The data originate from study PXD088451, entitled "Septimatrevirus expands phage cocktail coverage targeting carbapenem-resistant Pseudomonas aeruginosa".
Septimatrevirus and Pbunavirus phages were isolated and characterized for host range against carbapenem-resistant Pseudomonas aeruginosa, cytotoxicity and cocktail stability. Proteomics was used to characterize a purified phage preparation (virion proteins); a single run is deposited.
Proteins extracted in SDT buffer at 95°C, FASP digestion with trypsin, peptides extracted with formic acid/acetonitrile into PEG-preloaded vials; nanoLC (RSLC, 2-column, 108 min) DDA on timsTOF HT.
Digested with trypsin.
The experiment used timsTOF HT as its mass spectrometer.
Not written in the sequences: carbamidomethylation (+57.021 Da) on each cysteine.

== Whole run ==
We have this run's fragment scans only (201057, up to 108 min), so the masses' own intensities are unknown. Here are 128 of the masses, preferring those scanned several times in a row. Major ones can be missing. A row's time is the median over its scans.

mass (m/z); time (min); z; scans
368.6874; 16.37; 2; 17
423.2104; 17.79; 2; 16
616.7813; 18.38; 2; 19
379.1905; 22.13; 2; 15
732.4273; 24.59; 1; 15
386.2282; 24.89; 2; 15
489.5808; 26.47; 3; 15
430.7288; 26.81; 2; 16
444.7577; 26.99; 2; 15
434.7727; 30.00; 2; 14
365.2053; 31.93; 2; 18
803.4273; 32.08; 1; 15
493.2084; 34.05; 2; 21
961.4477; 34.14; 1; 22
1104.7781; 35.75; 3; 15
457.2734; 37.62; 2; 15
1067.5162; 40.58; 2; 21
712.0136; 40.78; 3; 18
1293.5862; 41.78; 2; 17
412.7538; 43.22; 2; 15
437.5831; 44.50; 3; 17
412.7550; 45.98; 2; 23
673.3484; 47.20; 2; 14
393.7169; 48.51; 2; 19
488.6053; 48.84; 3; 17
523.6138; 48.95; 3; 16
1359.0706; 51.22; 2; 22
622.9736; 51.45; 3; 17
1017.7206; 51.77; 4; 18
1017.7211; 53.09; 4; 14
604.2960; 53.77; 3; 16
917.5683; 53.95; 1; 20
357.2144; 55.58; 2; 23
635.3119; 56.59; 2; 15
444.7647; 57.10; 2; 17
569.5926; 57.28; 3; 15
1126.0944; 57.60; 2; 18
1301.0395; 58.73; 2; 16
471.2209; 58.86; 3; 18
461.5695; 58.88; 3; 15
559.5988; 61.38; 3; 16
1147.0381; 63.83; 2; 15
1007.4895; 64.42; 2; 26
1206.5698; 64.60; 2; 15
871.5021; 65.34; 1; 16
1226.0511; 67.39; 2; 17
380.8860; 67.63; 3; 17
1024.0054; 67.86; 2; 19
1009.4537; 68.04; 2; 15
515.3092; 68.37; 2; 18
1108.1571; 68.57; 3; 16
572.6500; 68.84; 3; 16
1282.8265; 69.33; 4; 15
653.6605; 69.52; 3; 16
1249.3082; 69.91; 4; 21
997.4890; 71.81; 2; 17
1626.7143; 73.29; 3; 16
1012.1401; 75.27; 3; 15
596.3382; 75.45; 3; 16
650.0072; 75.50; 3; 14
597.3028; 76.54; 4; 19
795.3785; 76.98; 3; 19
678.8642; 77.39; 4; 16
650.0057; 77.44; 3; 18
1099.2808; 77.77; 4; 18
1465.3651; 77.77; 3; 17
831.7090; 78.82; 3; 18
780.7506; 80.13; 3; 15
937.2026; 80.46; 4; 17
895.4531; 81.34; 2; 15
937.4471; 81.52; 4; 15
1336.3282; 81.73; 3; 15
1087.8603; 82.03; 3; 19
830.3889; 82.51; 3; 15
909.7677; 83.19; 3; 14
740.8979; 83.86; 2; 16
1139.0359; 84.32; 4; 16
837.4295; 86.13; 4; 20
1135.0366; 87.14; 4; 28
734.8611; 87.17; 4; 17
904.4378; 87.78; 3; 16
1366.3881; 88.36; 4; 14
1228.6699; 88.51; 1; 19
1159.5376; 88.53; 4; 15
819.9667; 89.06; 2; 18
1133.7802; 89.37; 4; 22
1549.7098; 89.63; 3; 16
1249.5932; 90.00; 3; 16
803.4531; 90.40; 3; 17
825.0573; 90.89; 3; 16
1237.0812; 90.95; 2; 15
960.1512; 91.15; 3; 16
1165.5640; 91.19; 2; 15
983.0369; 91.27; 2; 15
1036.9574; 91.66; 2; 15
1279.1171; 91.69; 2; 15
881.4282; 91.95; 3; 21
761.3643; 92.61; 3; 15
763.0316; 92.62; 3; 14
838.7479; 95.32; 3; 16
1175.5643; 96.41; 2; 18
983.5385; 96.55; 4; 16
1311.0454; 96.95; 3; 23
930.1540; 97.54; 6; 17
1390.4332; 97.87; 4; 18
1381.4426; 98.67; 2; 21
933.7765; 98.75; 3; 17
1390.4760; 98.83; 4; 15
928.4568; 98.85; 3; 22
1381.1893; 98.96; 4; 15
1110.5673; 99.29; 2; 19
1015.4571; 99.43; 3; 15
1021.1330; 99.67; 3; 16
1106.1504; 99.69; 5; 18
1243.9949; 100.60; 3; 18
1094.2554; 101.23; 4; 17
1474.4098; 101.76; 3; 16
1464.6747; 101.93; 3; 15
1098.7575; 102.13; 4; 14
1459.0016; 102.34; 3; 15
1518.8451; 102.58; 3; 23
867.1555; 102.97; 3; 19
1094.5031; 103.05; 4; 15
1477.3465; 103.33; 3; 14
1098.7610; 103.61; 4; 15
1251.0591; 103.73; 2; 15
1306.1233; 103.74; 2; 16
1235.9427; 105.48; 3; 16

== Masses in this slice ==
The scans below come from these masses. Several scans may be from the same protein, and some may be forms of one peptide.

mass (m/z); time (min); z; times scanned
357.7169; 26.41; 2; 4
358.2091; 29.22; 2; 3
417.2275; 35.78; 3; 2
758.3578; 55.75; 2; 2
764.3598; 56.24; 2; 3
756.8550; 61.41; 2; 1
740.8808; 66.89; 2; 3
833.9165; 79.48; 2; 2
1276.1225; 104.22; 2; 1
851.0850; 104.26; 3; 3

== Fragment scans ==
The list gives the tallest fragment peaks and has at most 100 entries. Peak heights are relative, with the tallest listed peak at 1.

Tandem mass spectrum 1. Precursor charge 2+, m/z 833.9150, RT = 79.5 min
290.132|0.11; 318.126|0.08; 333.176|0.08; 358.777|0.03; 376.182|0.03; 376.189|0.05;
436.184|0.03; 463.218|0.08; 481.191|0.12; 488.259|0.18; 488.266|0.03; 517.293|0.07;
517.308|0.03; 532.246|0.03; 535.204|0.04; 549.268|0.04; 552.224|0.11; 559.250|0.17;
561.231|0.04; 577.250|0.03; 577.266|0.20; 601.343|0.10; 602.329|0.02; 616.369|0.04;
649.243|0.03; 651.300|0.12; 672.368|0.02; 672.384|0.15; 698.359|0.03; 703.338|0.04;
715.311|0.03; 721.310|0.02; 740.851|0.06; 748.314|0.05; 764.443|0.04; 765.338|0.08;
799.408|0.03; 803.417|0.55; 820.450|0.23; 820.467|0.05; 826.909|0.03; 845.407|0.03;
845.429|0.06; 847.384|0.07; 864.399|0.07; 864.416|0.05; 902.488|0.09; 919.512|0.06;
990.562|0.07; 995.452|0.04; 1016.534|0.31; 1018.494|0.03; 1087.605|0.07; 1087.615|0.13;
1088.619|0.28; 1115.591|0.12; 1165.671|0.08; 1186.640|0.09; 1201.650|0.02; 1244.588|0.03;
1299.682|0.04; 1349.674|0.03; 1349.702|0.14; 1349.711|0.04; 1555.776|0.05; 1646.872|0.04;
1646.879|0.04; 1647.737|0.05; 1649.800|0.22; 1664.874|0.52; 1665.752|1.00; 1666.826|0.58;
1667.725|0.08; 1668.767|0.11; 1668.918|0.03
Labelled peaks: 1666.826: precursor | 803.417: y7 | 1016.534: y9 | 488.259: y4 | 672.384: y6 | 1349.702: y12 | 1115.591: y10 | 481.191: b3 | 651.300: b5 | 290.132: a2 | 552.224: b4 | 601.343: y5 | 1186.640: y11 | 902.488: y8 | 318.126: b2 | 765.338: b6 | 847.384: b7-NH3 | 748.314: b6-NH3 | 864.416: b7 | 995.452: b8
Top candidate: WMYAVNVMALQQGR
Match confidence: 99%
Source protein: Tail fiber protein (A0AB39AI84, Pseudomonas phage Baskent_P2_ICU)

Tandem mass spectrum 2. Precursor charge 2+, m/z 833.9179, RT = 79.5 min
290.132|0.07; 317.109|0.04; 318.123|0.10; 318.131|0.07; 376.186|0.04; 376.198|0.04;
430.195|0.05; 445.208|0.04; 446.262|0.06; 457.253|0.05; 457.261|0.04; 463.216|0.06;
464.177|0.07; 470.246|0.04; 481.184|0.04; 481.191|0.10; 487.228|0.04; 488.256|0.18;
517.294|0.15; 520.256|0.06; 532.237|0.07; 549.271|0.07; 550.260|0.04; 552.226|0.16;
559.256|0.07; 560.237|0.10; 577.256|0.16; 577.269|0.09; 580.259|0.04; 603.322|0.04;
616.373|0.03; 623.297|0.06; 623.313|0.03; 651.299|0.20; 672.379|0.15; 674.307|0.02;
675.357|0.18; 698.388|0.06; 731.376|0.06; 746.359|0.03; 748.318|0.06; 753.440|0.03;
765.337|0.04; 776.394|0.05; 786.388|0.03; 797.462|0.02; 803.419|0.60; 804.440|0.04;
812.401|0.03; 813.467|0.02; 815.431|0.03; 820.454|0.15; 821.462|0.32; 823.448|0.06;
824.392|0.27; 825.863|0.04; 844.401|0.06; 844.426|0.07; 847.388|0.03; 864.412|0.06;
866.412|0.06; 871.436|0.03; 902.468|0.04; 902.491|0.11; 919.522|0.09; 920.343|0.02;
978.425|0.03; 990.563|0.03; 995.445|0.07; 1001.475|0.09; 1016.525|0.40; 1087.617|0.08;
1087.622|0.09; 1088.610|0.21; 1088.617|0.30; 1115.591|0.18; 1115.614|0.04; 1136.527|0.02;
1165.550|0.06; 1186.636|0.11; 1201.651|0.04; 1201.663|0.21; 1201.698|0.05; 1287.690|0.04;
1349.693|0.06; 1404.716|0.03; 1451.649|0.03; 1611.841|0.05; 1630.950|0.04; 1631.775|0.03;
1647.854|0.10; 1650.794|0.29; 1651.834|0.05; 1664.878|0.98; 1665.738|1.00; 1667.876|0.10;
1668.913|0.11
Same precursor as scan 1 and at about the same time. The peaks in common include that scan's y4, y6, y7, y8, y9, y10, y11 and y12.
Labelled peaks: 803.419: y7 | 1016.525: y9 | 651.299: b5 | 675.357: y12(2+) | 1115.591: y10 | 488.256: y4 | 552.226: b4 | 672.379: y6 | 1186.636: y11 | 902.491: y8 | 318.123: b2 | 481.191: b3 | 290.132: a2 | 995.445: b8 | 1349.693: y12 | 864.412: b7 | 623.297: a5 | 748.318: b6-NH3 | 470.246: y4-H2O | 765.337: b6 | 786.388: y7-NH3 | 978.425: b8-NH3 | 847.388: b7-NH3
Top candidate: WMYAVNVMALQQGR
Match confidence: 99%
Source protein: Tail fiber protein (A0AB39AI84, Pseudomonas phage Baskent_P2_ICU)

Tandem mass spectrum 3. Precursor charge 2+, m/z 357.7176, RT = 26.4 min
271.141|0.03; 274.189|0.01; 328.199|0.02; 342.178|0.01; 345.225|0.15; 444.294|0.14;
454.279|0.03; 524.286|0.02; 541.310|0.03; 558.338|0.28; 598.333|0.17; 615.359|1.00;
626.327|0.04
Labelled peaks: 615.359: y6 | 558.338: y5 | 598.333: y6-NH3 | 345.225: y3 | 444.294: y4 | 541.310: y5-NH3 | 271.141: b3 | 328.199: y3-NH3 | 342.178: internal-GNVA | 274.189: y2
Top candidate: VGNVAVR
Match confidence: 99%
Source protein: Tail fiber protein (A0AB39AI84, Pseudomonas phage Baskent_P2_ICU)

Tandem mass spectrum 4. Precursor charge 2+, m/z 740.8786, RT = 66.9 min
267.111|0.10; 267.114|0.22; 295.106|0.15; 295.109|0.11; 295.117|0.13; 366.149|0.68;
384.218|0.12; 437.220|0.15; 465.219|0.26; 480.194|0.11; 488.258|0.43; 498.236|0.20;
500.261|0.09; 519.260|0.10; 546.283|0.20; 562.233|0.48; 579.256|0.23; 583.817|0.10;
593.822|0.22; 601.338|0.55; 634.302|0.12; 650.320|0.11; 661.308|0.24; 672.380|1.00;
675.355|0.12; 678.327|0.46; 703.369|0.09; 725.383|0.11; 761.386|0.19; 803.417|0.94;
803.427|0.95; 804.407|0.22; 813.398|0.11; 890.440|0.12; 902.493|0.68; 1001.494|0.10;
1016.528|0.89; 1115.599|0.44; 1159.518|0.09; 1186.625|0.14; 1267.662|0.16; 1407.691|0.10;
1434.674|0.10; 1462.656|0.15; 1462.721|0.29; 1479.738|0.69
Compared with scan 1, the neutral mass is about 186.07 Da lighter. Recurring here: scan 1's y4, y5, y6, y7, y8, y9, y10 and y11. Shifted by that mass: that scan's b3 to 295.109 (b2 here), b4 to 366.149 (b3 here), b5 to 465.219 (b4 here), b6 to 579.256 (b5 here), b7 to 678.327 (b6 here).
Labelled peaks: 672.380: y6 | 803.417: y7 | 1016.528: y9 | 366.149: b3 | 902.493: y8 | 601.338: y5 | 562.233: b5-NH3 | 678.327: b6 | 1115.599: y10 | 488.258: y4 | 465.219: b4 | 661.308: b6-NH3 | 579.256: b5 | 267.114: a2 | 593.822: y11(2+) | 437.220: a4 | 1186.625: y11 | 675.355: y12(2+) | 295.109: b2 | 500.261: y9-NH3(2+)
Top candidate: MYAVNVMALQQGR
Match confidence: 99%
Source protein: Tail fiber protein (A0AB39AI84, Pseudomonas phage Baskent_P2_ICU)

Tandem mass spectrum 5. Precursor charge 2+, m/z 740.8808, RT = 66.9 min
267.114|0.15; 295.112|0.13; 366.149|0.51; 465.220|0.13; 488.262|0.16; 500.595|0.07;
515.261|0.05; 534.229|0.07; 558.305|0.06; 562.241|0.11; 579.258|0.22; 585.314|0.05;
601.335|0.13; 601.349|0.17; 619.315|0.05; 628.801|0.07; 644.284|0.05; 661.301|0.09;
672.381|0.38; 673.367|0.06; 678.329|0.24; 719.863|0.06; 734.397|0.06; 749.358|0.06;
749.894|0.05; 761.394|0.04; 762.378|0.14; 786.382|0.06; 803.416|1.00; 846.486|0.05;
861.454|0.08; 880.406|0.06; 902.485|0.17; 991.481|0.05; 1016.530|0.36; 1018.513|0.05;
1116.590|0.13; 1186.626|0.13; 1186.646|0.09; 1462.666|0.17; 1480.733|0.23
Same precursor as scan 4 and at about the same time. The peaks in common include scan 4's b6, y4, y5, y6, y7, y8, y9 and y11.
Labelled peaks: 803.416: y7 | 366.149: b3 | 672.381: y6 | 1016.530: y9 | 678.329: b6 | 1480.733: precursor | 579.258: b5 | 902.485: y8 | 488.262: y4 | 267.114: a2 | 465.220: b4 | 295.112: b2 | 601.335: y5 | 562.241: b5-NH3 | 661.301: b6-NH3 | 1186.646: y11 | 558.305: y10(2+) | 880.406: b8 | 786.382: y7-NH3 | 585.314: y11-NH3(2+)
Top candidate: MYAVNVMALQQGR
Match confidence: 99%
Source protein: Tail fiber protein (A0AB39AI84, Pseudomonas phage Baskent_P2_ICU)

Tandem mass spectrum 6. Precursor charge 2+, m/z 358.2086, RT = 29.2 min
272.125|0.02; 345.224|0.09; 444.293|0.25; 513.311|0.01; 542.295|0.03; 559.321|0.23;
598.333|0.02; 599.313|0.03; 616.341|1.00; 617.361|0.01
Relative to scan 3, the neutral mass is about 0.98 Da heavier. The peaks in common include that scan's y3 and y4. Shifted by that mass: scan 3's b3 to 272.125, y5 to 559.321, y6 to 616.341.
Labelled peaks: 616.341: y6 | 444.293: y4 | 559.321: y5 | 345.224: y3 | 542.295: y5-NH3 | 599.313: y6-NH3 | 272.125: b3
Top candidate: VGN(deam)VAVR
Match confidence: 99%
Source protein: Tail fiber protein (A0AB39AI84, Pseudomonas phage Baskent_P2_ICU)

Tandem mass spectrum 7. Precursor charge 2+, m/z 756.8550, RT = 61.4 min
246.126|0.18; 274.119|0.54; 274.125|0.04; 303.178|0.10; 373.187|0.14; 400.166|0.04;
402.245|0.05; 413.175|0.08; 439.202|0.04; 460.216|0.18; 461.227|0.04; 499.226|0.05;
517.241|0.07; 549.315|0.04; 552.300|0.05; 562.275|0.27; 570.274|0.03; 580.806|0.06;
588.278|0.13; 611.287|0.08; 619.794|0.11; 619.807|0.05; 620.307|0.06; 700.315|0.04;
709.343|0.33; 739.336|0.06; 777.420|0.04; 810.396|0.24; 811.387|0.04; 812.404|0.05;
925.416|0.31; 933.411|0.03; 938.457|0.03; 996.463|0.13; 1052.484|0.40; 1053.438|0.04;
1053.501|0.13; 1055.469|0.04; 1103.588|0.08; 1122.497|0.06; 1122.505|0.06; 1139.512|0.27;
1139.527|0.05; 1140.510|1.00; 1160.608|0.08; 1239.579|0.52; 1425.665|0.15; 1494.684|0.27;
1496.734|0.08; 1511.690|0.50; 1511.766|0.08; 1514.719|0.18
Labelled peaks: 1140.510: y10 | 274.119: b2 | 1239.579: y11 | 709.343: y5 | 925.416: y7 | 562.275: y4 | 810.396: y6 | 246.126: a2 | 460.216: b4 | 1425.665: y12 | 373.187: b3 | 588.278: b6 | 996.463: y8 | 303.178: y2 | 611.287: y11-H2O(2+) | 517.241: b5 | 1122.497: y10-H2O | 499.226: b5-H2O | 402.245: y3 | 570.274: b6-H2O | 933.411: b9-H2O
Top candidate: SWVSGAN(deam)TFCVQR
Match confidence: 99%
Source protein: Tail fiber protein (A0AB39AI84, Pseudomonas phage Baskent_P2_ICU)

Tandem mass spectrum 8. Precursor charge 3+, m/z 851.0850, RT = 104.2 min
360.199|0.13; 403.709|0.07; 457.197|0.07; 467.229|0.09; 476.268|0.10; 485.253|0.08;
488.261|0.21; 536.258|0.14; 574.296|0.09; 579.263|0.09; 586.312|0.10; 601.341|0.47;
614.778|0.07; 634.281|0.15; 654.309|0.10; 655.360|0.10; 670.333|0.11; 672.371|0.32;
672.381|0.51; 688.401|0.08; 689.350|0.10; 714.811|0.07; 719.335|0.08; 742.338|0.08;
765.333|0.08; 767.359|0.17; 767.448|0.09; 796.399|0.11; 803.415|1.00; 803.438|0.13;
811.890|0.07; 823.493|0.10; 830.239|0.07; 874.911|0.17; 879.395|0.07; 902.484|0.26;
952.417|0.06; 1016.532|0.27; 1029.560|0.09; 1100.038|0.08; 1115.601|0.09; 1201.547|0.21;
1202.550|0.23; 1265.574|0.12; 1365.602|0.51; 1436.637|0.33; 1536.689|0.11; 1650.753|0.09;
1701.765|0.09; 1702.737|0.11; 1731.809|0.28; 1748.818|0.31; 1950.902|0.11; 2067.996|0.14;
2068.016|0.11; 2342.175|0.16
Compared with scan 2, this peptide measures about 884.41 Da heavier. Recurring here: scan 2's y4, y6, y7, y8, y9 and y10. Moved by the same mass: that scan's b2 to 1202.550 (b11 here), b3 to 1365.602 (b12 here), b4 to 1436.637 (b13 here), b7 to 1748.818 (b16 here).
Labelled peaks: 803.415: y7 | 1365.602: b12 | 672.381: y6 | 601.341: y5 | 1436.637: b13 | 1748.818: b16 | 1731.809: b16-NH3 | 1016.532: y9 | 902.484: y8 | 1202.550: b11 | 488.261: y4 | 2067.996: y17 | 360.199: y3 | 1950.902: b18 | 670.333: b7 | 655.360: y6-NH3 | 1115.601: y10 | 467.229: b6-NH3
Top candidate: GLNAGAWTNWMYAVNVMALQQGR
Match confidence: 99%
Source protein: Tail fiber protein (A0AB39AI84, Pseudomonas phage Baskent_P2_ICU)

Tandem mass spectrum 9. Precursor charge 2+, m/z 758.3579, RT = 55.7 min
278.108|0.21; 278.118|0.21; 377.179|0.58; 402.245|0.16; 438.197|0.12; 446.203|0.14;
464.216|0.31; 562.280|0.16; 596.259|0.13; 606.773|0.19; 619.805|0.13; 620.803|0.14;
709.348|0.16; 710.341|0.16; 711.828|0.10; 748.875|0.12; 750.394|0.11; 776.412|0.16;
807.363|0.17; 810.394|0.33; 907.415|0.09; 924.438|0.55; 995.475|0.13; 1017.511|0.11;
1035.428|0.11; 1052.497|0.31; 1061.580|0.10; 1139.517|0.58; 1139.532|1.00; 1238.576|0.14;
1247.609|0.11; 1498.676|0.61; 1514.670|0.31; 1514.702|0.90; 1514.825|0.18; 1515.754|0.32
Against scan 7, this peptide measures about 3.01 Da heavier. Recurring here: that scan's y3, y4, y5 and y6.
Labelled peaks: 1139.532: y10 | 377.179: b3 | 924.438: y7 | 810.394: y6 | 464.216: b4 | 1052.497: y9 | 278.118: b2 | 807.363: b8 | 562.280: y4 | 402.245: y3 | 709.348: y5 | 1238.576: y11 | 446.203: b4-H2O | 995.475: y8 | 619.805: y11(2+) | 907.415: y7-NH3
Top candidate: SW(kyn)VSGANTFCVQR
Match confidence: 90%
Source protein: Tail fiber protein (A0AB39AI84, Pseudomonas phage Baskent_P2_ICU)

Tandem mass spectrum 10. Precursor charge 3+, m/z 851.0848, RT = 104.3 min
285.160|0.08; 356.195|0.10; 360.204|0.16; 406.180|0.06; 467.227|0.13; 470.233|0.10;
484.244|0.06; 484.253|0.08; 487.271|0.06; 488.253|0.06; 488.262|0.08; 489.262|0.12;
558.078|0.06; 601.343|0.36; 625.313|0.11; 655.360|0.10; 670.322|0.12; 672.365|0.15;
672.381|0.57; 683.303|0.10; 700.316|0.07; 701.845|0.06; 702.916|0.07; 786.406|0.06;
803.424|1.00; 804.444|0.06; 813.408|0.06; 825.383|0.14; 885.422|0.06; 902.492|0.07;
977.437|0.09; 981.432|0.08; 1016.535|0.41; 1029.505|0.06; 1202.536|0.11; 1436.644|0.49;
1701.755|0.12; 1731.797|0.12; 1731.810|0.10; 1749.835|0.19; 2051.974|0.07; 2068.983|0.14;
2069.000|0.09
Same precursor as scan 8 and at about the same time. Recurring here: that scan's b13, y3, y4, y5, y6, y7, y8 and y9.
Labelled peaks: 803.424: y7 | 672.381: y6 | 1436.644: b13 | 1016.535: y9 | 601.343: y5 | 360.204: y3 | 467.227: b6-NH3 | 670.322: b7 | 1731.797: b16-NH3 | 1202.536: b11 | 356.195: b4 | 655.360: y6-NH3 | 285.160: b3 | 484.253: b6 | 902.492: y8 | 488.253: y4 | 786.406: y7-NH3 | 885.422: b9
Top candidate: GLNAGAWTNWMYAVNVMALQQGR
Match confidence: 99%
Source protein: Tail fiber protein (A0AB39AI84, Pseudomonas phage Baskent_P2_ICU)

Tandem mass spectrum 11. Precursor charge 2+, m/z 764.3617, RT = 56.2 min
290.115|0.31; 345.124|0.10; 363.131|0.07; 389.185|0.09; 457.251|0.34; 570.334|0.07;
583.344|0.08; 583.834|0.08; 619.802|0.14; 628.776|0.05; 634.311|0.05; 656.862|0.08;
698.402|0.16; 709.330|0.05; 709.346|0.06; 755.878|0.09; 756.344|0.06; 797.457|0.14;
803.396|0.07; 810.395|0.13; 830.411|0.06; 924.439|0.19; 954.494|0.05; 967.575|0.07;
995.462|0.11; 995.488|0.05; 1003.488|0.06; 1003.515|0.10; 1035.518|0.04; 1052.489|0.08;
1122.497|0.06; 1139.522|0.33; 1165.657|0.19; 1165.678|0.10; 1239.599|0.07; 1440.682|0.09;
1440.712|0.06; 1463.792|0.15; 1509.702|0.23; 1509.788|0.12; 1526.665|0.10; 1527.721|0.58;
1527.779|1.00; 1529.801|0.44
Relative to scan 9, this peptide measures about 12.01 Da heavier. Shared peaks include scan 9's y5, y6, y7, y8, y9, y10 and y11(2+). Shifted by that mass: that scan's b3 to 389.185.
Labelled peaks: 1139.522: y10 | 290.115: b2 | 924.439: y7 | 619.802: y11(2+) | 810.395: y6 | 995.462: y8 | 389.185: b3 | 1440.682: y12 | 1052.489: y9 | 709.346: y5 | 1122.497: y10-NH3
Top candidate: SW(ox)VSGANTFCVQR
Match confidence: 90%
Source protein: Tail fiber protein (A0AB39AI84, Pseudomonas phage Baskent_P2_ICU)

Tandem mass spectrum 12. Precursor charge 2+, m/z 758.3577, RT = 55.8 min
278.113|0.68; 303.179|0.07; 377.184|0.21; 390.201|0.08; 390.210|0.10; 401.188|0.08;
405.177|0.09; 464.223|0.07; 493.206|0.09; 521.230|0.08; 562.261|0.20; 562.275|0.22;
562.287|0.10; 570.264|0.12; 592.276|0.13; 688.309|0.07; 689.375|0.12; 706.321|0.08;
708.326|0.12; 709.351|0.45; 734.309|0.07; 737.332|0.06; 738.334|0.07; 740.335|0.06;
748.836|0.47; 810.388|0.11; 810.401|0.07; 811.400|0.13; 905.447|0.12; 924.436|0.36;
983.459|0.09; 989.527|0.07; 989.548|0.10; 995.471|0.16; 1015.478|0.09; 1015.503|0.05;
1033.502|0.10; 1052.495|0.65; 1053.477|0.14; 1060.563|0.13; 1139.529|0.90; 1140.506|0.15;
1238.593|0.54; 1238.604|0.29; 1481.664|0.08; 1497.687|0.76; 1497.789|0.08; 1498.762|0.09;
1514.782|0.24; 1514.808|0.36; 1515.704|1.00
The same precursor as scan 9 and at about the same time. Shared peaks include scan 9's y4, y5, y6, y7, y8, y9, y10 and y11.
Labelled peaks: 1515.704: precursor | 1139.529: y10 | 278.113: b2 | 1052.495: y9 | 1238.593: y11 | 709.351: y5 | 924.436: y7 | 562.275: y4 | 377.184: b3 | 995.471: y8 | 592.276: b6 | 570.264: y10(2+) | 810.388: y6 | 706.321: b7 | 521.230: b5 | 688.309: b7-H2O | 303.179: y2 | 464.223: b4
Top candidate: SW(kyn)VSGANTFCVQR
Match confidence: 90%
Source protein: Tail fiber protein (A0AB39AI84, Pseudomonas phage Baskent_P2_ICU)

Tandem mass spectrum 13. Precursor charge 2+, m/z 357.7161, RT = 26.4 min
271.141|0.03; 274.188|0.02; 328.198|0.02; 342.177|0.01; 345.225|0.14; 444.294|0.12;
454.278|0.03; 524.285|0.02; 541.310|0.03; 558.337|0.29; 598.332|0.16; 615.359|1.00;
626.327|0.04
The same precursor as scan 3 and at about the same time. The peaks in common include scan 3's b3, y2, y3, y4, y5 and y6.
Labelled peaks: 615.359: y6 | 558.337: y5 | 598.332: y6-NH3 | 345.225: y3 | 444.294: y4 | 541.310: y5-NH3 | 271.141: b3 | 274.188: y2 | 328.198: y3-NH3 | 342.177: internal-GNVA
Top candidate: VGNVAVR
Match confidence: 99%
Source protein: Tail fiber protein (A0AB39AI84, Pseudomonas phage Baskent_P2_ICU)

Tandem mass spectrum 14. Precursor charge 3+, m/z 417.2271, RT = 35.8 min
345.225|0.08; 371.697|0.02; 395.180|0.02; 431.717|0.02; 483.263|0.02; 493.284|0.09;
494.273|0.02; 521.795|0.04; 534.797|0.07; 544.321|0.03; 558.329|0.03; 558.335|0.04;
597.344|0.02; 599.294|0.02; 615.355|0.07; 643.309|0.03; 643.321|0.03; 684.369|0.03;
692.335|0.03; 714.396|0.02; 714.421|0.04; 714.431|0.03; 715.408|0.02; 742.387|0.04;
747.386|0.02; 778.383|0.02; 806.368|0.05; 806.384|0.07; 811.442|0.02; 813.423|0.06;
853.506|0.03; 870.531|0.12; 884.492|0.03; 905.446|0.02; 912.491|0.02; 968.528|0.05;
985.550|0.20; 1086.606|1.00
Relative to scan 3, this peptide measures about 535.24 Da heavier. The peaks in common include that scan's y3, y5 and y6. Moved by the same mass: scan 3's b3 to 806.384 (b7 here).
Labelled peaks: 1086.606: y10 | 985.550: y9 | 870.531: y8 | 493.284: y9(2+) | 345.225: y3 | 806.384: b7 | 534.797: y10-H2O(2+) | 615.355: y6 | 968.528: y9-NH3 | 558.335: y5 | 714.421: y7 | 692.335: b6 | 853.506: y8-NH3 | 905.446: b8 | 778.383: a7 | 395.180: b7-NH3(2+)
Top candidate: YTDRVGNVAVR
Match confidence: 99%
Source protein: Tail fiber protein (A0AB39AI84, Pseudomonas phage Baskent_P2_ICU)

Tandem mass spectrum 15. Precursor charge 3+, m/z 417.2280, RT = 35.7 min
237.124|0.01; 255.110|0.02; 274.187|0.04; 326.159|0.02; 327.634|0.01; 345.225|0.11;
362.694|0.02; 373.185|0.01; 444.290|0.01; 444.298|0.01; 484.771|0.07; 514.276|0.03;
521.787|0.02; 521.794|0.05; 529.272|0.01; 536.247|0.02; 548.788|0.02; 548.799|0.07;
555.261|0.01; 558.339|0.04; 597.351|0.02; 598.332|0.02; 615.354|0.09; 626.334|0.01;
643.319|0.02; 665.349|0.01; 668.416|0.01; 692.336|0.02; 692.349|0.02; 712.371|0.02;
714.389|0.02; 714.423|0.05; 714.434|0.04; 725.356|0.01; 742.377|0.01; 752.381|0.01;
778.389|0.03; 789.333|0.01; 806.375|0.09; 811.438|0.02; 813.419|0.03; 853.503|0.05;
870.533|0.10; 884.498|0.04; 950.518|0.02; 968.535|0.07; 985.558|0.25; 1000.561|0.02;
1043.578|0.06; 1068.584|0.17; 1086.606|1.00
Same precursor as scan 14 and at about the same time. Recurring here: that scan's b7, y3, y5, y6, y7, y8, y9 and y10.
Labelled peaks: 1086.606: y10 | 985.558: y9 | 1068.584: y10-H2O | 345.225: y3 | 870.533: y8 | 615.354: y6 | 806.375: b7 | 968.535: y9-NH3 | 484.771: y9-NH3(2+) | 714.423: y7 | 853.503: y8-NH3 | 558.339: y5 | 274.187: y2 | 778.389: a7 | 536.247: b4 | 692.336: b6 | 598.332: y6-NH3 | 373.185: internal-TDR | 237.124: a2 | 444.290: y4 | 529.272: b10-H2O(2+)
Top candidate: YTDRVGNVAVR
Match confidence: 99%
Source protein: Tail fiber protein (A0AB39AI84, Pseudomonas phage Baskent_P2_ICU)

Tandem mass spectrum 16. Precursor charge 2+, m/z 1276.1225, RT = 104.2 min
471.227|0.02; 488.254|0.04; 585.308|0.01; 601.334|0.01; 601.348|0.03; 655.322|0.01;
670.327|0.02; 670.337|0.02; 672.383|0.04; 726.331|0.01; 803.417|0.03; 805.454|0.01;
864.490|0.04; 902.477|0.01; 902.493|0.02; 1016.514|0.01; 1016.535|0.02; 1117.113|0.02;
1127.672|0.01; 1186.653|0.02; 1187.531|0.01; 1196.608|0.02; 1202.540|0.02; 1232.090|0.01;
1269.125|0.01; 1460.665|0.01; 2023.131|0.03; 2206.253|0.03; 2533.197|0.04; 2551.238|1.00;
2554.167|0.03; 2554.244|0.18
The same neutral mass as scan 10, in a different charge state and at about the same time. Recurring here: scan 10's b7, b11, y4, y5, y6, y7, y8 and y9.
Labelled peaks: 2551.238: precursor | 672.383: y6 | 488.254: y4 | 601.348: y5 | 803.417: y7 | 1016.535: y9 | 1202.540: b11 | 670.327: b7 | 1186.653: y11 | 471.227: y4-NH3 | 902.493: y8 | 585.308: y11-NH3(2+)
Top candidate: GLNAGAWTNWMYAVNVMALQQGR
Match confidence: 90%
Source protein: Tail fiber protein (A0AB39AI84, Pseudomonas phage Baskent_P2_ICU)

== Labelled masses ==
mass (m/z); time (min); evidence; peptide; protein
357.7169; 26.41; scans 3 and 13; VGNVAVR; Tail fiber protein (A0AB39AI84)
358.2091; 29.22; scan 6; VGN(deam)VAVR; Tail fiber protein (A0AB39AI84)
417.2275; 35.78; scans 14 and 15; YTDRVGNVAVR; Tail fiber protein (A0AB39AI84)
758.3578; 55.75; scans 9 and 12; SW(kyn)VSGANTFCVQR; Tail fiber protein (A0AB39AI84)
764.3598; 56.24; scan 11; SW(ox)VSGANTFCVQR; Tail fiber protein (A0AB39AI84)
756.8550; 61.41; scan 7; SWVSGAN(deam)TFCVQR; Tail fiber protein (A0AB39AI84)
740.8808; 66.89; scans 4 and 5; MYAVNVMALQQGR; Tail fiber protein (A0AB39AI84)
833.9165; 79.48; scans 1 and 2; WMYAVNVMALQQGR; Tail fiber protein (A0AB39AI84)
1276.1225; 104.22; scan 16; GLNAGAWTNWMYAVNVMALQQGR; Tail fiber protein (A0AB39AI84)
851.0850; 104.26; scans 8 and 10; GLNAGAWTNWMYAVNVMALQQGR; Tail fiber protein (A0AB39AI84)

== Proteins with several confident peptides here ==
- Scans 1, 2, 3, 4, 5, 6, 7, 8, 9, 10, 11, 12, 13, 14, 15 and 16: 6 peptides of Tail fiber protein (A0AB39AI84, Pseudomonas phage Baskent_P2_ICU). These scans cover residues 198-244 of its 964 residues.